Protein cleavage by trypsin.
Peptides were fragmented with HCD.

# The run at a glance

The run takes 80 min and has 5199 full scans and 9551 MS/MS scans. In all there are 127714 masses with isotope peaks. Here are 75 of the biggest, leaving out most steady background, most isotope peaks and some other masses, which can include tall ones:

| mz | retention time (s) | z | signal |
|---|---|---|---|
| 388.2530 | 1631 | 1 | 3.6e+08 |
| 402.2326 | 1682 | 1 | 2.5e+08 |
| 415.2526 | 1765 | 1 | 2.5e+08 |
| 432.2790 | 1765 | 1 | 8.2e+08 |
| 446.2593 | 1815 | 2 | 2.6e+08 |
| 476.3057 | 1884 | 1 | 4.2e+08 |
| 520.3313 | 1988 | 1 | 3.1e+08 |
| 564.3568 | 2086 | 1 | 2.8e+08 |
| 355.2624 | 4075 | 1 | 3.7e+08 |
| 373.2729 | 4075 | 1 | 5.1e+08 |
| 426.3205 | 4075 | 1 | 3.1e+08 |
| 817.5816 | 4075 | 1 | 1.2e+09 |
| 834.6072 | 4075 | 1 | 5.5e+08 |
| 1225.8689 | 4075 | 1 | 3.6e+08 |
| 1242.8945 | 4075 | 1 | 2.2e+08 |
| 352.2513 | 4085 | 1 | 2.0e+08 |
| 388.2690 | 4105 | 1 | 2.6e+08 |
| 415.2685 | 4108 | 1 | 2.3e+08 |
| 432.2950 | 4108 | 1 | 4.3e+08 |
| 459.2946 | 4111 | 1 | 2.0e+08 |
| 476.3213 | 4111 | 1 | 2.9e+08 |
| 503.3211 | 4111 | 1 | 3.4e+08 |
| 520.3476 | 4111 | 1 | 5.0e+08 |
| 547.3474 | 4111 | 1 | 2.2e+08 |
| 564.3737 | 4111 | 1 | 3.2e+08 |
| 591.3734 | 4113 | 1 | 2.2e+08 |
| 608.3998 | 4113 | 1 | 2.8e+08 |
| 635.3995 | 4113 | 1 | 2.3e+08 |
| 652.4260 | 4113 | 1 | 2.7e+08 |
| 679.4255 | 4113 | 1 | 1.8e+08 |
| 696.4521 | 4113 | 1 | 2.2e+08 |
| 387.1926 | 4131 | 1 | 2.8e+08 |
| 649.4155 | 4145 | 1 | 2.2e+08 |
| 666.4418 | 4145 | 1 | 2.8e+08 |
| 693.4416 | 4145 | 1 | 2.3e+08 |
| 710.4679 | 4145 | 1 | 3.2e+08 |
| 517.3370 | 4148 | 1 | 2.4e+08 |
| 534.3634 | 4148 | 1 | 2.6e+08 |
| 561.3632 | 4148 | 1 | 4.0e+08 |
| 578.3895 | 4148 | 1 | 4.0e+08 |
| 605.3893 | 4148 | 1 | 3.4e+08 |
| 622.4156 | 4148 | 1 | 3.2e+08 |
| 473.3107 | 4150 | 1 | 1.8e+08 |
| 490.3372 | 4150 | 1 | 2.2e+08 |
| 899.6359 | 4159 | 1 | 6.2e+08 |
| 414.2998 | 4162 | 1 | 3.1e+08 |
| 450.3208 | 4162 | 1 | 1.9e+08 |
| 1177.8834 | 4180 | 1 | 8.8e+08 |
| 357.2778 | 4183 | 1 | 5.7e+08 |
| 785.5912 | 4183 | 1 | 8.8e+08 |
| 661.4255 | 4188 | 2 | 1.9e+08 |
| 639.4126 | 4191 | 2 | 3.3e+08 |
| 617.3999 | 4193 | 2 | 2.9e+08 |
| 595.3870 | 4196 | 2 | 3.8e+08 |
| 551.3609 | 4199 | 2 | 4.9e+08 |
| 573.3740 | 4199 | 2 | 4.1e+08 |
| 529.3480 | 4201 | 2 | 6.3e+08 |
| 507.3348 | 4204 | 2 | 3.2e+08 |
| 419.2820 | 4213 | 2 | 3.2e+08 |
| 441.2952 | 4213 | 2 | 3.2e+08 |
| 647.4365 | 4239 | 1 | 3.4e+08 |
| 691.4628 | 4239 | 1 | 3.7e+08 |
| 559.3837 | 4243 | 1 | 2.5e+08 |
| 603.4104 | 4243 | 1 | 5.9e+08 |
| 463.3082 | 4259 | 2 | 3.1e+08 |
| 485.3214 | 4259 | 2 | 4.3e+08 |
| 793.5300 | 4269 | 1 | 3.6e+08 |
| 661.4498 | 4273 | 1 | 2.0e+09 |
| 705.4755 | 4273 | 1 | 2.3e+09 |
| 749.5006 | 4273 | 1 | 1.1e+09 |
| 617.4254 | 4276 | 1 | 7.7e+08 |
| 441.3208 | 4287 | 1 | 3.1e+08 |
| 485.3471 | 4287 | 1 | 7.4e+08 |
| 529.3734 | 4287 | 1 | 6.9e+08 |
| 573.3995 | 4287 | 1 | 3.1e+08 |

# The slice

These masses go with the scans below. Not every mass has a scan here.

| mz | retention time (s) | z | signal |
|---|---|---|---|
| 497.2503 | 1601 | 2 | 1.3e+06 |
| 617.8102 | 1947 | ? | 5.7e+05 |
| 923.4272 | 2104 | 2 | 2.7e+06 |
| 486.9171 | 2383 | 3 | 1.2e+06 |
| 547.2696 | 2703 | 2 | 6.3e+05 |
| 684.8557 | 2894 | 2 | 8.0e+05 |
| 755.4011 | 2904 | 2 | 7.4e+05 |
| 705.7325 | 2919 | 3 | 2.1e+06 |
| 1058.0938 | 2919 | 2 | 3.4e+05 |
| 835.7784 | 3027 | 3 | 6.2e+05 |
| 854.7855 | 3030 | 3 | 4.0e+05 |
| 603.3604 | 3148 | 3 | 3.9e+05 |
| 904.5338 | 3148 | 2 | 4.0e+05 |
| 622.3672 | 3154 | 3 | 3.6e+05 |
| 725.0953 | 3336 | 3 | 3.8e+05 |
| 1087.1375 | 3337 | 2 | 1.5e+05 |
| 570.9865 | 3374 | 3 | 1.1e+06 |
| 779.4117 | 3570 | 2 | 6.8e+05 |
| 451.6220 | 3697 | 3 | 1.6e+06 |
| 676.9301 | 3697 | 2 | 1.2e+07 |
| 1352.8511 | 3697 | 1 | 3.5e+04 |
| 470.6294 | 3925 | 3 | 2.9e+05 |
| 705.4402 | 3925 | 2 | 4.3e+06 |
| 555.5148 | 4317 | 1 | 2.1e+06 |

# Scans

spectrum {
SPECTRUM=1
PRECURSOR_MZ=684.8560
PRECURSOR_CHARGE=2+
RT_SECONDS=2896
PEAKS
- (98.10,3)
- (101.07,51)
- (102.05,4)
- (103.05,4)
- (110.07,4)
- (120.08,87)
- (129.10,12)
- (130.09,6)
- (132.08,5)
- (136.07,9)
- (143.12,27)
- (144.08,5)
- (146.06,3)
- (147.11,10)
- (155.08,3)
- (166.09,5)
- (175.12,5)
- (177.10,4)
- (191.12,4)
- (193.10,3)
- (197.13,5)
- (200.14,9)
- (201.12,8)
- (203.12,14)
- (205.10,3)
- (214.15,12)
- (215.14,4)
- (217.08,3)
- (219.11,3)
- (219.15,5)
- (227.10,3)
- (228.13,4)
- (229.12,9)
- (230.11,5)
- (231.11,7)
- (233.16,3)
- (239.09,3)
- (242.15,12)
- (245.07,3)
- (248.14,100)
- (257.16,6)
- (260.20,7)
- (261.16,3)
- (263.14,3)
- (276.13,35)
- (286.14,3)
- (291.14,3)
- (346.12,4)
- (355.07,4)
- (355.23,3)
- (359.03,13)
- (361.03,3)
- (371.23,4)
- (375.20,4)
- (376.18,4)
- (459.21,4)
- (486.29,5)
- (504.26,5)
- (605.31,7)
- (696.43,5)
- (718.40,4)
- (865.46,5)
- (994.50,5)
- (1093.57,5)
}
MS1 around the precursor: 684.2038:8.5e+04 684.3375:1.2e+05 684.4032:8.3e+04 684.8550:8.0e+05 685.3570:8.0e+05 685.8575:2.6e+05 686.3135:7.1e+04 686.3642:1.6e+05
Ion assignments:
y1: 147.11
y2: 260.20
y5: 605.31
y6: 718.40
y8: 994.50
y9: 1093.57
b2: 276.13
b3: 375.20
y1-H2O: 129.10
y1-NH3: 130.09
y3-H2O: 371.23
a1: 101.07
a2: 248.14
int LT-H2O: 197.13
int VE-CO: 201.12
int LT: 215.14
int TD: 217.08
int VE: 229.12
int FL-CO: 233.16
int DE: 245.07
int FL: 261.16
int TDE: 346.12
int FVE: 376.18
int LTDE: 459.21
imm(E): 102.05
imm(F): 120.08
Putative peptide: (cam)-AFVEFLTDEIK
Est. probability: 70%
Also possible: -

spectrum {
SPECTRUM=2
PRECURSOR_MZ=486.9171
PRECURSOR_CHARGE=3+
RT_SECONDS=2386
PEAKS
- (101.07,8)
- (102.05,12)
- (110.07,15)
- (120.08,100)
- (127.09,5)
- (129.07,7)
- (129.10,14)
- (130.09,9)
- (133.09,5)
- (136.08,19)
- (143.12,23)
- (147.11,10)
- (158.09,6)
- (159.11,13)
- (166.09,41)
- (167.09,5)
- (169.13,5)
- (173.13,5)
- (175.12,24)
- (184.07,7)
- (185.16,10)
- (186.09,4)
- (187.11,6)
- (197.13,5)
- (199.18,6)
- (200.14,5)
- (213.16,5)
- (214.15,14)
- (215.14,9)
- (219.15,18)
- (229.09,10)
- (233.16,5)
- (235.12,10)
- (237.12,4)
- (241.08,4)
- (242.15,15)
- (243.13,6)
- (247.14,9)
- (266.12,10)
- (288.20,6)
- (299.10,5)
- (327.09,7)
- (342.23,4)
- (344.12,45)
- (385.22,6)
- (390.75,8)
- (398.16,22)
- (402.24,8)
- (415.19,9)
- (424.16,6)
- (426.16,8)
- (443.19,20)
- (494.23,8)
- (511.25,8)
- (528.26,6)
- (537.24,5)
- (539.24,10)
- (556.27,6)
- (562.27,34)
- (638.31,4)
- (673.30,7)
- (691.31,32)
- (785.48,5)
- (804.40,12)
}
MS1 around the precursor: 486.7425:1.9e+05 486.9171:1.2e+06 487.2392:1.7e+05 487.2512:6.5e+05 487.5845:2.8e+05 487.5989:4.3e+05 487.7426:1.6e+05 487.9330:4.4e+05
Ion assignments:
y1: 175.12
y2: 288.20
y3: 402.24
y4: 562.27
y5: 691.31
y6: 804.40
b2: 229.09
b3: 344.12
b4: 443.19
b5: 556.27
y1-NH3: 158.09
y3-NH3: 385.22
b3-NH3: 327.09
b4-NH3: 426.16
b5-NH3: 539.24
b6-NH3: 638.31
a4: 415.19
imm(E): 102.05
Putative peptide: (cam)-GNDVLVIEC(cam)NLR
Est. probability: 70%
Also possible: -

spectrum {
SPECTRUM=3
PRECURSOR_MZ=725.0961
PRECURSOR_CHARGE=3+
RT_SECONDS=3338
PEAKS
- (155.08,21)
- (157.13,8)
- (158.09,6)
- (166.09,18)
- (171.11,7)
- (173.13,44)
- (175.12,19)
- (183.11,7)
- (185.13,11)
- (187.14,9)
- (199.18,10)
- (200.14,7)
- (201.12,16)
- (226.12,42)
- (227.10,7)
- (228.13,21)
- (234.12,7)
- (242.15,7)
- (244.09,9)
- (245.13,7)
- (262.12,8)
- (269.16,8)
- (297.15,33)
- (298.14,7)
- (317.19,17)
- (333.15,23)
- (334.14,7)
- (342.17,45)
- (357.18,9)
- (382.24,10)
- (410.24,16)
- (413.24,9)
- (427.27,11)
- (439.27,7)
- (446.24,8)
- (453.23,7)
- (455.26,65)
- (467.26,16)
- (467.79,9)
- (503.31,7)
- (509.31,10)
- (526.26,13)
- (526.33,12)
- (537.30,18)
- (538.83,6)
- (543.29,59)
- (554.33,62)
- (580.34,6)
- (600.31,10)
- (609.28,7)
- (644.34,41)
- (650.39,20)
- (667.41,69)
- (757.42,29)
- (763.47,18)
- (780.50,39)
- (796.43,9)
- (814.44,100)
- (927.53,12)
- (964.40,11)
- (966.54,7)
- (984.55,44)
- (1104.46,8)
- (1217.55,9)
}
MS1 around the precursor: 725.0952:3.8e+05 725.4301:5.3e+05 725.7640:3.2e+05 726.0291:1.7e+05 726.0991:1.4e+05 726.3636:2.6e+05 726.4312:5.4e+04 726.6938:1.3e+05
Ion assignments:
y1: 175.12
y3: 317.19
y5: 543.29
y6: 644.34
y7: 757.42
y8: 814.44
y9: 927.53
y10: 984.55
b1: 171.11
b2: 228.13
b3: 342.17
b4: 455.26
b5: 554.33
b6: 667.41
b7: 780.50
y1-NH3: 158.09
y5-NH3: 526.26
y8-H2O: 796.43
y10-H2O: 966.54
b5-NH3: 537.30
b6-NH3: 650.39
b7-NH3: 763.47
a2: 200.14
a4: 427.27
a5: 526.33
int PG: 155.08
int AL-CO: 157.13
int AL: 185.13
int PGA: 226.12
int PE: 227.10
int ALG: 242.15
int PGAA: 297.15
int PEA: 298.14
int PGAAL: 410.24
int PGAALG: 467.26
Putative peptide: (cam)-IGNLVLLPGAALGIGLTPEAAR
Est. probability: 85%
Also possible: -

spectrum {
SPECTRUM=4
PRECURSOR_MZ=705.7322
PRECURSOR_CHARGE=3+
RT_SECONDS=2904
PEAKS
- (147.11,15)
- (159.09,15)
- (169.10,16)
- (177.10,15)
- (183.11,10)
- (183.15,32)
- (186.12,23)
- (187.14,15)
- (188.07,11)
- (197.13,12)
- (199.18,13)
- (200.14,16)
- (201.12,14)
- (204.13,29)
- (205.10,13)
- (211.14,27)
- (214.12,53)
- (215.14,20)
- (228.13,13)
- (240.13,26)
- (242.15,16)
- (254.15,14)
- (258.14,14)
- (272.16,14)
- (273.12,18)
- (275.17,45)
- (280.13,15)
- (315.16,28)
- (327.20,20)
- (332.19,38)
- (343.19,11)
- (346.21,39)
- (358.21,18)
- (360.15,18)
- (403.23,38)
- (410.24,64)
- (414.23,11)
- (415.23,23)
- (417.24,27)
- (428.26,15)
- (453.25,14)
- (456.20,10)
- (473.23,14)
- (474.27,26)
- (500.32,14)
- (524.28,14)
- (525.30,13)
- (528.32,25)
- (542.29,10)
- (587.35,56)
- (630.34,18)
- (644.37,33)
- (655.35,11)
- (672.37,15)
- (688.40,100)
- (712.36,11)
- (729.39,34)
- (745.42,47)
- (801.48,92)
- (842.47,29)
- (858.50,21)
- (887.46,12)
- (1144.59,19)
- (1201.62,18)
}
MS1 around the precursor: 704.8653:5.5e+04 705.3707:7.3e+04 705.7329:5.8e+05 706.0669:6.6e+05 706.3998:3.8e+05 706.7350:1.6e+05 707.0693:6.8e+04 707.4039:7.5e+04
Ion assignments:
y1: 147.11
y3: 275.17
y4: 346.21
y5: 417.24
y7: 587.35
y8: 688.40
y9: 801.48
b1: 186.12
b2: 315.16
b4: 525.30
b5: 672.37
b6: 729.39
b7: 842.47
b11: 1201.62
y2-H2O: 200.14
y2-NH3: 201.12
y3-NH3: 258.14
b4-H2O++: 254.15
b6-NH3: 712.36
a5: 644.37
int GLA: 242.15
int ITG: 272.16
int TGN: 273.12
int TGLA: 343.19
int PLF: 358.21
int STGN: 360.15
int PLFG: 415.23
int PLFGI: 528.32
Putative peptide: (cam)-KEPLFGISTGNIITGLAAGAK
Est. probability: 85%
Also possible: -

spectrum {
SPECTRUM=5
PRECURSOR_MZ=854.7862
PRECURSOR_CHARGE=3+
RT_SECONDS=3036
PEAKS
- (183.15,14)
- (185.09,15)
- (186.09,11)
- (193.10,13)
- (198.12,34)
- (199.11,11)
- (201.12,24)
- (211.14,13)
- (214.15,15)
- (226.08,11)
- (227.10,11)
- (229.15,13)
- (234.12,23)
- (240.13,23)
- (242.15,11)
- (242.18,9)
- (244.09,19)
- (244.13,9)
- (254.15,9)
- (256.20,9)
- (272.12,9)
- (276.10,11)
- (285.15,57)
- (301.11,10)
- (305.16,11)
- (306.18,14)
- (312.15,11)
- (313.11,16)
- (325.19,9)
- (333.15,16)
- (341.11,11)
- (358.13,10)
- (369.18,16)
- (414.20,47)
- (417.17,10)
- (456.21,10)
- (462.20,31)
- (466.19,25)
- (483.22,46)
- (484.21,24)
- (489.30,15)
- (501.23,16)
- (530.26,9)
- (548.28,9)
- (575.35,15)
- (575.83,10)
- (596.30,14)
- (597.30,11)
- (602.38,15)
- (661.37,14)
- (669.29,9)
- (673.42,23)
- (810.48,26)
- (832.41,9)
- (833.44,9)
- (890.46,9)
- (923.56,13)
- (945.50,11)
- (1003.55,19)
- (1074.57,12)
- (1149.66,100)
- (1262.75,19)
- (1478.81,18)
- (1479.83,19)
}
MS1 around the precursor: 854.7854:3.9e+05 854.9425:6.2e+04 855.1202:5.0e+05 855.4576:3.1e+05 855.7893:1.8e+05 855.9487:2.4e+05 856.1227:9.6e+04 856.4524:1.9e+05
Ion assignments:
y5: 489.30
y6: 602.38
y7: 673.42
y8: 810.48
y9: 923.56
y11: 1149.66
y12: 1262.75
y14: 1478.81
b2: 285.15
b3: 414.20
b4: 501.23
y2-H2O: 242.18
b4-H2O: 483.22
b4-NH3: 484.21
b5-H2O: 596.30
int LP-CO: 183.15
int GQ: 186.09
int PE-CO: 199.11
int SI: 201.12
int LP: 211.14
int NE-H2O: 226.08
int PE: 227.10
int AGL: 242.15
int NE: 244.09
int QGD: 301.11
int GQGD: 358.13
int PELHA: 548.28
int PELHAL: 661.37
b5-H2O iso1: 597.30
y14 iso1: 1479.83
Putative peptide: (cam)-INESIGQGDLSELPELHALTAGLK
Est. probability: 40%
Also possible: -

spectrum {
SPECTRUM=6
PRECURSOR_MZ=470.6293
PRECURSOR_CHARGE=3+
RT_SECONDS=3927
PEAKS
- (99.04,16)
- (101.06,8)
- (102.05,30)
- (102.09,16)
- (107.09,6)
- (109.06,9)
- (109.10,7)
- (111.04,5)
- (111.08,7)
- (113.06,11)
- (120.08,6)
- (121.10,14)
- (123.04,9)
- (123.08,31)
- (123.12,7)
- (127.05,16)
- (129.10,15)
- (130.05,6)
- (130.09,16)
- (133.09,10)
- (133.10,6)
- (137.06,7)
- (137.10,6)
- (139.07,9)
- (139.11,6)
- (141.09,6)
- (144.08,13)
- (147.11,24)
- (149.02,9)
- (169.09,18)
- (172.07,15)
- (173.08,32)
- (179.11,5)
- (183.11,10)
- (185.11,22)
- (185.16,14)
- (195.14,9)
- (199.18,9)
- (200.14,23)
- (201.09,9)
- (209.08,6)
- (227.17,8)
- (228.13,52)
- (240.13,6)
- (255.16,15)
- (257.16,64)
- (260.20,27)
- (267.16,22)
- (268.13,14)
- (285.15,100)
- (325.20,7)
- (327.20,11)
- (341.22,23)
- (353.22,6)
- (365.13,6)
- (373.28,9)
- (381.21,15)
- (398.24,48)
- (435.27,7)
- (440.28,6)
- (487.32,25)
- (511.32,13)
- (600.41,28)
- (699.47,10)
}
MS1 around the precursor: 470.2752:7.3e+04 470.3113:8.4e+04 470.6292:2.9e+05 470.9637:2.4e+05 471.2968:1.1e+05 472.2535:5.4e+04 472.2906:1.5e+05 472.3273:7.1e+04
Ion assignments:
y1: 147.11
y2: 260.20
y3: 373.28
y4: 487.32
y5: 600.41
y6: 699.47
b1: 172.07
b2: 285.15
b3: 398.24
b4: 511.32
y1-H2O: 129.10
y1-NH3: 130.09
b2-NH3: 268.13
b3-NH3: 381.21
a1: 144.08
a2: 257.16
int LL-CO: 199.18
int IN-CO: 200.14
int AE: 201.09
int LL: 227.17
int IN: 228.13
int VIN: 327.20
int INI: 341.22
int VINI: 440.28
imm(E): 102.05
Putative peptide: (cam)-NLLLAEVINIIK
Est. probability: 85%
Also possible: -

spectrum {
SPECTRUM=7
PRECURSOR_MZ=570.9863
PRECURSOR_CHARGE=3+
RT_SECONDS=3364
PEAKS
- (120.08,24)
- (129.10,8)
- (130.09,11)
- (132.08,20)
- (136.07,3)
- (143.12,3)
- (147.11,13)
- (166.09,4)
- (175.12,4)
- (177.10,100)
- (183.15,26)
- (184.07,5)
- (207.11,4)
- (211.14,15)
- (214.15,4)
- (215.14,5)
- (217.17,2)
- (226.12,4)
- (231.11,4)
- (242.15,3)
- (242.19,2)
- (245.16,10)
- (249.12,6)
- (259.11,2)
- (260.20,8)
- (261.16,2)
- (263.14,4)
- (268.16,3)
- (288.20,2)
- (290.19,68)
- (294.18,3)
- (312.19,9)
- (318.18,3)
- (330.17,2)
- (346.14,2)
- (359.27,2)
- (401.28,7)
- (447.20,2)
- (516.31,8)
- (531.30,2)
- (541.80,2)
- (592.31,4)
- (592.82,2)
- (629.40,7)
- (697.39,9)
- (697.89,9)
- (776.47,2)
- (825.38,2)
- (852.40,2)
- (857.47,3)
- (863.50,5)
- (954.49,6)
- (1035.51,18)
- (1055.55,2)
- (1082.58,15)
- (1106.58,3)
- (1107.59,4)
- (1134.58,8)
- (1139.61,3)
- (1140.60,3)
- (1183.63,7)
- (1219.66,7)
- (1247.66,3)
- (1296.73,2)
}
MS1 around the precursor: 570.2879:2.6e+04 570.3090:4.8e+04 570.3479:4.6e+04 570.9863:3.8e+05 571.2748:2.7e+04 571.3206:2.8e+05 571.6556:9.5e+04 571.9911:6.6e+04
Ion assignments: none
Putative peptide: unidentified

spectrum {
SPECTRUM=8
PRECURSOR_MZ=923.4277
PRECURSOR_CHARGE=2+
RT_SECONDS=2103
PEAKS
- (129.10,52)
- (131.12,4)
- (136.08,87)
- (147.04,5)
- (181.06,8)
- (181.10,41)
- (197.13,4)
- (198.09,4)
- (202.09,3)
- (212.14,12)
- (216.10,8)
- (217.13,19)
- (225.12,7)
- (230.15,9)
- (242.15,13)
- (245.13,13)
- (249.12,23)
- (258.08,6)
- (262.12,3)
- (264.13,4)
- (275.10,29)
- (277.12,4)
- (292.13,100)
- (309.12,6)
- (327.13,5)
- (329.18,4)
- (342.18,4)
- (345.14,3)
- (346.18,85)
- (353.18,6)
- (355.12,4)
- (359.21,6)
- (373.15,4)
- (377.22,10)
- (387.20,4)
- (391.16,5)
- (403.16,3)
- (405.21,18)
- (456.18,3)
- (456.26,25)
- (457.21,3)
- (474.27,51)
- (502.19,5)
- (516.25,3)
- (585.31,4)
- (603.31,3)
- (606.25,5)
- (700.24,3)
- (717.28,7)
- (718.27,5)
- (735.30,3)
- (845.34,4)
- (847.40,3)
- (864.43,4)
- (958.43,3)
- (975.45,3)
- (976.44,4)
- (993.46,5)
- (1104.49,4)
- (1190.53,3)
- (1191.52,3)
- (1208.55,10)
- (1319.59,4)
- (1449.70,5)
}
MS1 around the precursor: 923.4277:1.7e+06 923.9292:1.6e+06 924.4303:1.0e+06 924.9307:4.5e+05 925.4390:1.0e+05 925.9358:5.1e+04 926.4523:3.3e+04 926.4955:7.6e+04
Ion assignments:
y3: 359.21
b3: 373.15
b7: 717.28
b8: 845.34
b9: 958.43
y2-NH3: 245.13
y3-NH3: 342.18
b3-H2O: 355.12
a3: 345.14
b7 iso1: 718.27
Putative peptide: (cam)-AEDSGAEQLASEIEPSR
Est. probability: 40%
Also possible: -

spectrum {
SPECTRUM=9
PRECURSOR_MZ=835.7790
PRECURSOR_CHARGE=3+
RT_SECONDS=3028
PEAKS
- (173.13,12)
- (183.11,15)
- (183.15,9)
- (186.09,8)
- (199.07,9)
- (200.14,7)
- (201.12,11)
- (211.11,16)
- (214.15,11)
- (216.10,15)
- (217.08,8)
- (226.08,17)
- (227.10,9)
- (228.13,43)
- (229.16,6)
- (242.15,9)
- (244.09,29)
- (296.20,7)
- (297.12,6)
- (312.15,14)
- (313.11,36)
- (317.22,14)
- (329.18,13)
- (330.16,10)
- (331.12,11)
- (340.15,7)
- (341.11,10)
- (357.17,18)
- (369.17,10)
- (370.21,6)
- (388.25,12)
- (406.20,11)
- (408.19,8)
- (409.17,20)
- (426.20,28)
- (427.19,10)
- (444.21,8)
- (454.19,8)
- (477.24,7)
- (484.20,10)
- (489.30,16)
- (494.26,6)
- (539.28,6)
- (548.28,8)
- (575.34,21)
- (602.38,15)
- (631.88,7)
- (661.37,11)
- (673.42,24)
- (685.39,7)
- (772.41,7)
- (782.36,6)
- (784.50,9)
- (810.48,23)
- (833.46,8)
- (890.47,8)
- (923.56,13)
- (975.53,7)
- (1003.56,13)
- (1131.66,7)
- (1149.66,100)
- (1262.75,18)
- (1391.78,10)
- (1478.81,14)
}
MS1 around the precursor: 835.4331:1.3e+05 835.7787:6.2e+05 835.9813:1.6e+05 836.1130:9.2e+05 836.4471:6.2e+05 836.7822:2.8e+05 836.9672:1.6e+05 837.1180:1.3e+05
Ion assignments:
y3: 317.22
y4: 388.25
y5: 489.30
y6: 602.38
y7: 673.42
y8: 810.48
y9: 923.56
y11: 1149.66
y11++: 575.34
y12: 1262.75
y12++: 631.88
y13: 1391.78
y14: 1478.81
b2: 228.13
b3: 357.17
b4: 444.21
b2-NH3: 211.11
b3-NH3: 340.15
b4-H2O: 426.20
b4-NH3: 427.19
b5-H2O: 539.28
b8-NH3: 782.36
a2: 200.14
a3: 329.18
int SI-CO: 173.13
int SI-H2O: 183.11
int GQ: 186.09
int ES-H2O: 199.07
int SI: 201.12
int NE-CO: 216.10
int ES: 217.08
int NE-H2O: 226.08
int PE: 227.10
int AGL: 242.15
int NE: 244.09
int ESI-H2O: 312.15
int NES-H2O: 313.11
int ESI: 330.16
int NES: 331.12
int PELH: 477.24
int PELHA: 548.28
int PELHAL: 661.37
Putative peptide: INESIGQGDLSELPELHALTAGLK
Est. probability: 99%
Also possible: -

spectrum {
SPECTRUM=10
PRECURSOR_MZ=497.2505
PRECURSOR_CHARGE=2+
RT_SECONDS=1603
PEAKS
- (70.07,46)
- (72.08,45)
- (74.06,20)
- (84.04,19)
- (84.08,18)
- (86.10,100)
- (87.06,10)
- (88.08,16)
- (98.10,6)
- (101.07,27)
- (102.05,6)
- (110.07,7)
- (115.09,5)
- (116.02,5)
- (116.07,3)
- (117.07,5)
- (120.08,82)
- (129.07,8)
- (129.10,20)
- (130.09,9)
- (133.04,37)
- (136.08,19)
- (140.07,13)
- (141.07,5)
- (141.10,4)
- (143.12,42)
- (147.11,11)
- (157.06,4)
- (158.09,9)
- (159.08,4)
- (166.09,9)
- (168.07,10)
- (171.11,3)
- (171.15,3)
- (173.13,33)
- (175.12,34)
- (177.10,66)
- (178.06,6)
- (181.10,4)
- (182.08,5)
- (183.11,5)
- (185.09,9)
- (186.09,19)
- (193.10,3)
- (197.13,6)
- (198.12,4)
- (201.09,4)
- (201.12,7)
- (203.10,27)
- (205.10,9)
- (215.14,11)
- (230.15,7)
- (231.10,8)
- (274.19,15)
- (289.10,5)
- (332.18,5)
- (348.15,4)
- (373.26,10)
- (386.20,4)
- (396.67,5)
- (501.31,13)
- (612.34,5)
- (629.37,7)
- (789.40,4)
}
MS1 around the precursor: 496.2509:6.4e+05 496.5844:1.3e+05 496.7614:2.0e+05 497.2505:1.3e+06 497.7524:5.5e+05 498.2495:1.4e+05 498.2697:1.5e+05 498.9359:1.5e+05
Ion assignments:
y1: 175.12
y2: 274.19
y3: 373.26
y4: 501.31
y5: 629.37
y6: 789.40
b2: 205.10
y1-NH3: 158.09
y5-NH3: 612.34
a2: 177.10
imm(V): 72.08
imm(Q-NH3): 84.04
imm(Q): 101.07
imm(F): 120.08
imm(C(cam)): 133.04
Putative peptide: GFC(cam)QQVVR
Est. probability: 95%
Also possible: -

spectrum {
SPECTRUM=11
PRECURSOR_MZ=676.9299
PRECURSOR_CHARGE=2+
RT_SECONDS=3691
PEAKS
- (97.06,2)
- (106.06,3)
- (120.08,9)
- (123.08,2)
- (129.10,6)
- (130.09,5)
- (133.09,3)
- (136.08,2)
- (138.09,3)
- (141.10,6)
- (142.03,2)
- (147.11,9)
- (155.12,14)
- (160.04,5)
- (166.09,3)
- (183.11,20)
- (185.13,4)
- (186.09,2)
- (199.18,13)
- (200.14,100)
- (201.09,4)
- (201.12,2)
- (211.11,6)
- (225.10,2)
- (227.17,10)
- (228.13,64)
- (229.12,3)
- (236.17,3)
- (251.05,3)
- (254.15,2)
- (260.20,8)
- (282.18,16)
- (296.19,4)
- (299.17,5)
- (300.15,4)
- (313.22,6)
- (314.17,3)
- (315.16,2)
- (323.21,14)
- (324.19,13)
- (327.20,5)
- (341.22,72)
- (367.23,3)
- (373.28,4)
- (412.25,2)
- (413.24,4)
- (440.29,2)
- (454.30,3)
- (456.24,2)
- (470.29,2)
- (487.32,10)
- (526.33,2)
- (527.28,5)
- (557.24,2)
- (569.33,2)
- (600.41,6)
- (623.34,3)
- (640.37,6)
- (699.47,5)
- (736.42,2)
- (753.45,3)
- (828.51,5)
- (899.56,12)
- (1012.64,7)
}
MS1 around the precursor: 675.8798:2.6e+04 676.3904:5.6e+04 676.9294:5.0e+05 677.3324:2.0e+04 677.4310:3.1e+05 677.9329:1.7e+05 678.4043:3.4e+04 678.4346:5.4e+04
Relative to scan 6, the neutral mass is about 57.02 Da lighter. The peaks in common include that scan's y1, y2, y3, y4, y5 and y6. Shifted by that mass: that scan's b2 to 228.13, b3 to 341.22, b4 to 454.30.
Ion assignments:
y1: 147.11
y2: 260.20
y3: 373.28
y4: 487.32
y5: 600.41
y6: 699.47
y7: 828.51
y8: 899.56
y9: 1012.64
b2: 228.13
b3: 341.22
b4: 454.30
b7: 753.45
y1-H2O: 129.10
y1-NH3: 130.09
y4-NH3: 470.29
b2-NH3: 211.11
b3-H2O: 323.21
b3-NH3: 324.19
b7-NH3: 736.42
a2: 200.14
a3: 313.22
int LA: 185.13
int LL-CO: 199.18
int AE: 201.09
int EV-CO: 201.12
int LL: 227.17
int EV: 229.12
int AEV: 300.15
int LAE: 314.17
int VIN: 327.20
int LAEV: 413.24
int VINI: 440.29
int EVIN: 456.24
Putative peptide: NLLLAEVINIIK
Est. probability: 99%
Also possible: -

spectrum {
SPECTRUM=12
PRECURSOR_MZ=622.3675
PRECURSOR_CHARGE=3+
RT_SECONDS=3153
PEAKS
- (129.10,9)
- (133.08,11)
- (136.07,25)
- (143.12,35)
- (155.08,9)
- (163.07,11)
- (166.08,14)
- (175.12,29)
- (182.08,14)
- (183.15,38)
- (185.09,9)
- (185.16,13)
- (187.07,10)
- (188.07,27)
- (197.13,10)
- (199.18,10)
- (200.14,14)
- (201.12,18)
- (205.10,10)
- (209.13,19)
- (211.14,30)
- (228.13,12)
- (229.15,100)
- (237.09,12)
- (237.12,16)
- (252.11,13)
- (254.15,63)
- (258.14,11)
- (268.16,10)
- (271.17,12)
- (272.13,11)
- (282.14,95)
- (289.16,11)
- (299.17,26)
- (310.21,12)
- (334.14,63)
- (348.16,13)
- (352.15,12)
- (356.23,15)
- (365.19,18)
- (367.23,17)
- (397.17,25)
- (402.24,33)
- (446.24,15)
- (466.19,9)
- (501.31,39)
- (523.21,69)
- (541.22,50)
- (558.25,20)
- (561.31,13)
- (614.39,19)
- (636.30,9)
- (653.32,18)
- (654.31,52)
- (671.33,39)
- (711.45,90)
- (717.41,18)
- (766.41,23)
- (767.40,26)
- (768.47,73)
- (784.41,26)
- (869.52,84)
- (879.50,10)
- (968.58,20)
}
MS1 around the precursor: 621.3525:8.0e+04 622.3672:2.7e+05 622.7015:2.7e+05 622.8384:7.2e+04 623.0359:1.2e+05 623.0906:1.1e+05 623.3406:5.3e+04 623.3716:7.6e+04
Ion assignments:
y1: 175.12
y2: 289.16
y3: 402.24
y4: 501.31
y5: 614.39
y6: 711.45
y6++: 356.23
y7: 768.47
y8: 869.52
y9: 968.58
b2: 299.17
b5: 558.25
b6: 671.33
b7: 784.41
y2-NH3: 272.13
b2-NH3: 282.14
b3-NH3: 397.17
b5-NH3: 541.22
b6-H2O: 653.32
b6-NH3: 654.31
b7-H2O: 766.41
b8-H2O: 879.50
a2: 271.17
int GP: 155.08
int PL-CO: 183.15
int IN-CO: 200.14
int VT: 201.12
int PL: 211.14
int IN: 228.13
int SGL: 258.14
int GPL: 268.16
int PLV: 310.21
int GPLV: 367.23
Putative peptide: (cam)-QLDSGLLLVTGPLVINR
Est. probability: 30%
Also possible: -

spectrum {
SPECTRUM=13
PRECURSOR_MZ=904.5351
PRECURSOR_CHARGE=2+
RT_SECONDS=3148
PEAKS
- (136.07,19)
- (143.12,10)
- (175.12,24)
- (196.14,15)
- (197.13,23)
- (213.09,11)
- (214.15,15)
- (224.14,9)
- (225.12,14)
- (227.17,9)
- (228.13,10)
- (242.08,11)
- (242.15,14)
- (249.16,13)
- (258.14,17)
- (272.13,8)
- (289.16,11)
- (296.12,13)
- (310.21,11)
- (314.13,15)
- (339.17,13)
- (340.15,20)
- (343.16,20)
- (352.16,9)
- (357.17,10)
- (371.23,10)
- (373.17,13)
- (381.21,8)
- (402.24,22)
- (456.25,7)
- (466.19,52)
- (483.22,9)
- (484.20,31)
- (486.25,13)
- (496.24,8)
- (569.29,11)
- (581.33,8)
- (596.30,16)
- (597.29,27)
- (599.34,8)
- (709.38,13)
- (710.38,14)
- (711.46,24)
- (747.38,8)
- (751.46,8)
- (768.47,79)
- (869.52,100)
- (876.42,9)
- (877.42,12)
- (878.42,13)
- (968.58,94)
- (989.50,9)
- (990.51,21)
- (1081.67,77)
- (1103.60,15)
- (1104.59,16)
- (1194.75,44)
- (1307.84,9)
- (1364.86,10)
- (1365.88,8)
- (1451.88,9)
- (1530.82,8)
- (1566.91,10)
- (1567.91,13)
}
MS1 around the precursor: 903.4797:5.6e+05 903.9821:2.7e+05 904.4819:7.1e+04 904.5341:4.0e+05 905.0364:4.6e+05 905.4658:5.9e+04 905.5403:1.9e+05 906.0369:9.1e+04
Ion assignments:
y1: 175.12
y2: 289.16
y3: 402.24
y7: 768.47
y8: 869.52
y9: 968.58
y10: 1081.67
y11: 1194.75
y12: 1307.84
y13: 1364.86
y14: 1451.88
y15: 1566.91
b2: 242.15
b3: 357.17
y2-NH3: 272.13
b2-H2O: 224.14
b2-NH3: 225.12
b3-H2O: 339.17
b3-NH3: 340.15
b5-H2O: 483.22
b5-NH3: 484.20
b6-H2O: 596.30
b6-NH3: 597.29
b7-H2O: 709.38
b7-NH3: 710.38
a2: 214.15
int LL: 227.17
int IN: 228.13
int SGL: 258.14
int PLV: 310.21
int SGLL: 371.23
int LDSG: 373.17
y13 iso1: 1365.88
y15 iso1: 1567.91
Putative peptide: QLDSGLLLVTGPLVINR
Est. probability: 99%
Also possible: -

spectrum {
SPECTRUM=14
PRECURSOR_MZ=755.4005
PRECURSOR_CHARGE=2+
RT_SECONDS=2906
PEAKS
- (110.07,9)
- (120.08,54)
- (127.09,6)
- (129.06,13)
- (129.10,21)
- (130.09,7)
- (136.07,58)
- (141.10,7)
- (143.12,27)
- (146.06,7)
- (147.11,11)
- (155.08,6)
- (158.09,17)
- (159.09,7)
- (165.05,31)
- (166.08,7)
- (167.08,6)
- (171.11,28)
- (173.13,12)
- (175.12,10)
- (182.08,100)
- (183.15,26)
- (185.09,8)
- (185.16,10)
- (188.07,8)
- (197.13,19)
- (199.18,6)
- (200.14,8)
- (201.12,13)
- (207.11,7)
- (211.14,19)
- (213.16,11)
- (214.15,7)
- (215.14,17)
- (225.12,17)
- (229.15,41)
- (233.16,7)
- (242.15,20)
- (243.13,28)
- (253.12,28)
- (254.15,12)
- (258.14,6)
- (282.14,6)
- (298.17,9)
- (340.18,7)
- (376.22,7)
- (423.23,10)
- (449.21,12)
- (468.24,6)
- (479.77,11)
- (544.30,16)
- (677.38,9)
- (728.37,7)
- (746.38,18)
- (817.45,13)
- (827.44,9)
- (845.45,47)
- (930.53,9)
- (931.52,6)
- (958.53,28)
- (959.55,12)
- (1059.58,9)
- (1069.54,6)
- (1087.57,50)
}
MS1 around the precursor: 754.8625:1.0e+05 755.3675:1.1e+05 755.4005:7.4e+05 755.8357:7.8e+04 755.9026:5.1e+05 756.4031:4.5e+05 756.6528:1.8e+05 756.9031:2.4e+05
Ion assignments:
y1: 182.08
y2: 253.12
y4: 423.23
b3: 449.21
b6: 746.38
b7: 845.45
b8: 958.53
b8++: 479.77
b9: 1087.57
b9++: 544.30
b6-H2O: 728.37
b7-H2O: 827.44
a7: 817.45
a8: 930.53
a9: 1059.58
int LGA: 242.15
int PSL: 298.17
imm(Y): 136.07
a8 iso1: 931.52
Putative peptide: EYRPSLVLELGAY
Est. probability: 99%
Also possible: -

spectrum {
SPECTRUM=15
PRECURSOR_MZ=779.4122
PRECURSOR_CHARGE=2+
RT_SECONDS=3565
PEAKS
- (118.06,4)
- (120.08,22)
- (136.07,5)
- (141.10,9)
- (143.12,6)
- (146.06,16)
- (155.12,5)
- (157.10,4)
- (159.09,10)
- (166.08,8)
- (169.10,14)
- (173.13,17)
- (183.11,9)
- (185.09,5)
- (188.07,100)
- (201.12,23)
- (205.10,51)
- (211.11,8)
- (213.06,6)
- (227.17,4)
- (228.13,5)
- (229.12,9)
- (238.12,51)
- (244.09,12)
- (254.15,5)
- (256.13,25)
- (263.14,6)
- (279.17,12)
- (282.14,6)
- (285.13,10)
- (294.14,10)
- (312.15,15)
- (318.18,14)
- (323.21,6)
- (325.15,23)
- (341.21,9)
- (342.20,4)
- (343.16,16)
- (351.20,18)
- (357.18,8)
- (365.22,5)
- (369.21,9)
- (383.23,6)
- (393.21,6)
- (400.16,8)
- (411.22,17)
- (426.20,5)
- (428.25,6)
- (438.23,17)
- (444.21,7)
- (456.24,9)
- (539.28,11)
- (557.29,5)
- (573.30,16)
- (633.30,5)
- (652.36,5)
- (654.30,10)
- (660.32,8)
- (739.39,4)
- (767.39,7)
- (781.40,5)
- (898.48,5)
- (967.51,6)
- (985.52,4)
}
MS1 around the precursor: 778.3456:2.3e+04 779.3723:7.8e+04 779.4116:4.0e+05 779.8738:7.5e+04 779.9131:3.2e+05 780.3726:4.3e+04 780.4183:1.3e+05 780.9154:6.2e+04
Ion assignments:
y1: 205.10
y2: 318.18
y5: 573.30
y6: 660.32
b2: 229.12
b5: 557.29
b8: 898.48
b9: 985.52
b2-H2O: 211.11
b3-H2O: 312.15
b4-H2O: 411.22
b5-H2O: 539.28
b6-H2O: 654.30
b7-H2O: 767.39
b9-H2O: 967.51
a2: 201.12
int SPA-H2O: 238.12
int SPA: 256.13
int DLL: 342.20
int VQD: 343.16
int QDL: 357.18
int LSPA: 369.21
int VTVQ: 428.25
int TVQD: 444.21
int VQDL: 456.24
imm(W): 159.09
Putative peptide: EVTVQDLLSPASIW
Est. probability: 90%
Also possible: -

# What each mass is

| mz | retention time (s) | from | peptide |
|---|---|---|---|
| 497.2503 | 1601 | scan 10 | GFC(cam)QQVVR |
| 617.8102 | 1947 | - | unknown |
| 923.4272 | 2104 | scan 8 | (cam)-AEDSGAEQLASEIEPSR (only a guess) |
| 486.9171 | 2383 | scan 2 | (cam)-GNDVLVIEC(cam)NLR (uncertain) |
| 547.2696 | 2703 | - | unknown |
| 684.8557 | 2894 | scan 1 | (cam)-AFVEFLTDEIK (uncertain) |
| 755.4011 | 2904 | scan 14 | EYRPSLVLELGAY |
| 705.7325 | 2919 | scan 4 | (cam)-KEPLFGISTGNIITGLAAGAK |
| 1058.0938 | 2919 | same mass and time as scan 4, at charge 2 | (cam)-KEPLFGISTGNIITGLAAGAK |
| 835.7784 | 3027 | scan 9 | INESIGQGDLSELPELHALTAGLK |
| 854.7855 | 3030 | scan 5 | (cam)-INESIGQGDLSELPELHALTAGLK (only a guess) |
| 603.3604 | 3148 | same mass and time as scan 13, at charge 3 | QLDSGLLLVTGPLVINR |
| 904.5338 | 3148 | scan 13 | QLDSGLLLVTGPLVINR |
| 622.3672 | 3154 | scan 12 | (cam)-QLDSGLLLVTGPLVINR (only a guess) |
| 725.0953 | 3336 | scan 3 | (cam)-IGNLVLLPGAALGIGLTPEAAR |
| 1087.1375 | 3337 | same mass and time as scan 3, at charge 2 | (cam)-IGNLVLLPGAALGIGLTPEAAR |
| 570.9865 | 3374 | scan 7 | unknown |
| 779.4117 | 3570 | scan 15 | EVTVQDLLSPASIW |
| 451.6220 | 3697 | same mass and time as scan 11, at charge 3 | NLLLAEVINIIK |
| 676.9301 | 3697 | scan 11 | NLLLAEVINIIK |
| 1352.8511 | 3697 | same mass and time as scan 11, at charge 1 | NLLLAEVINIIK |
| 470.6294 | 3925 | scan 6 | (cam)-NLLLAEVINIIK |
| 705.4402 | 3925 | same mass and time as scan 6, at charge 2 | (cam)-NLLLAEVINIIK |
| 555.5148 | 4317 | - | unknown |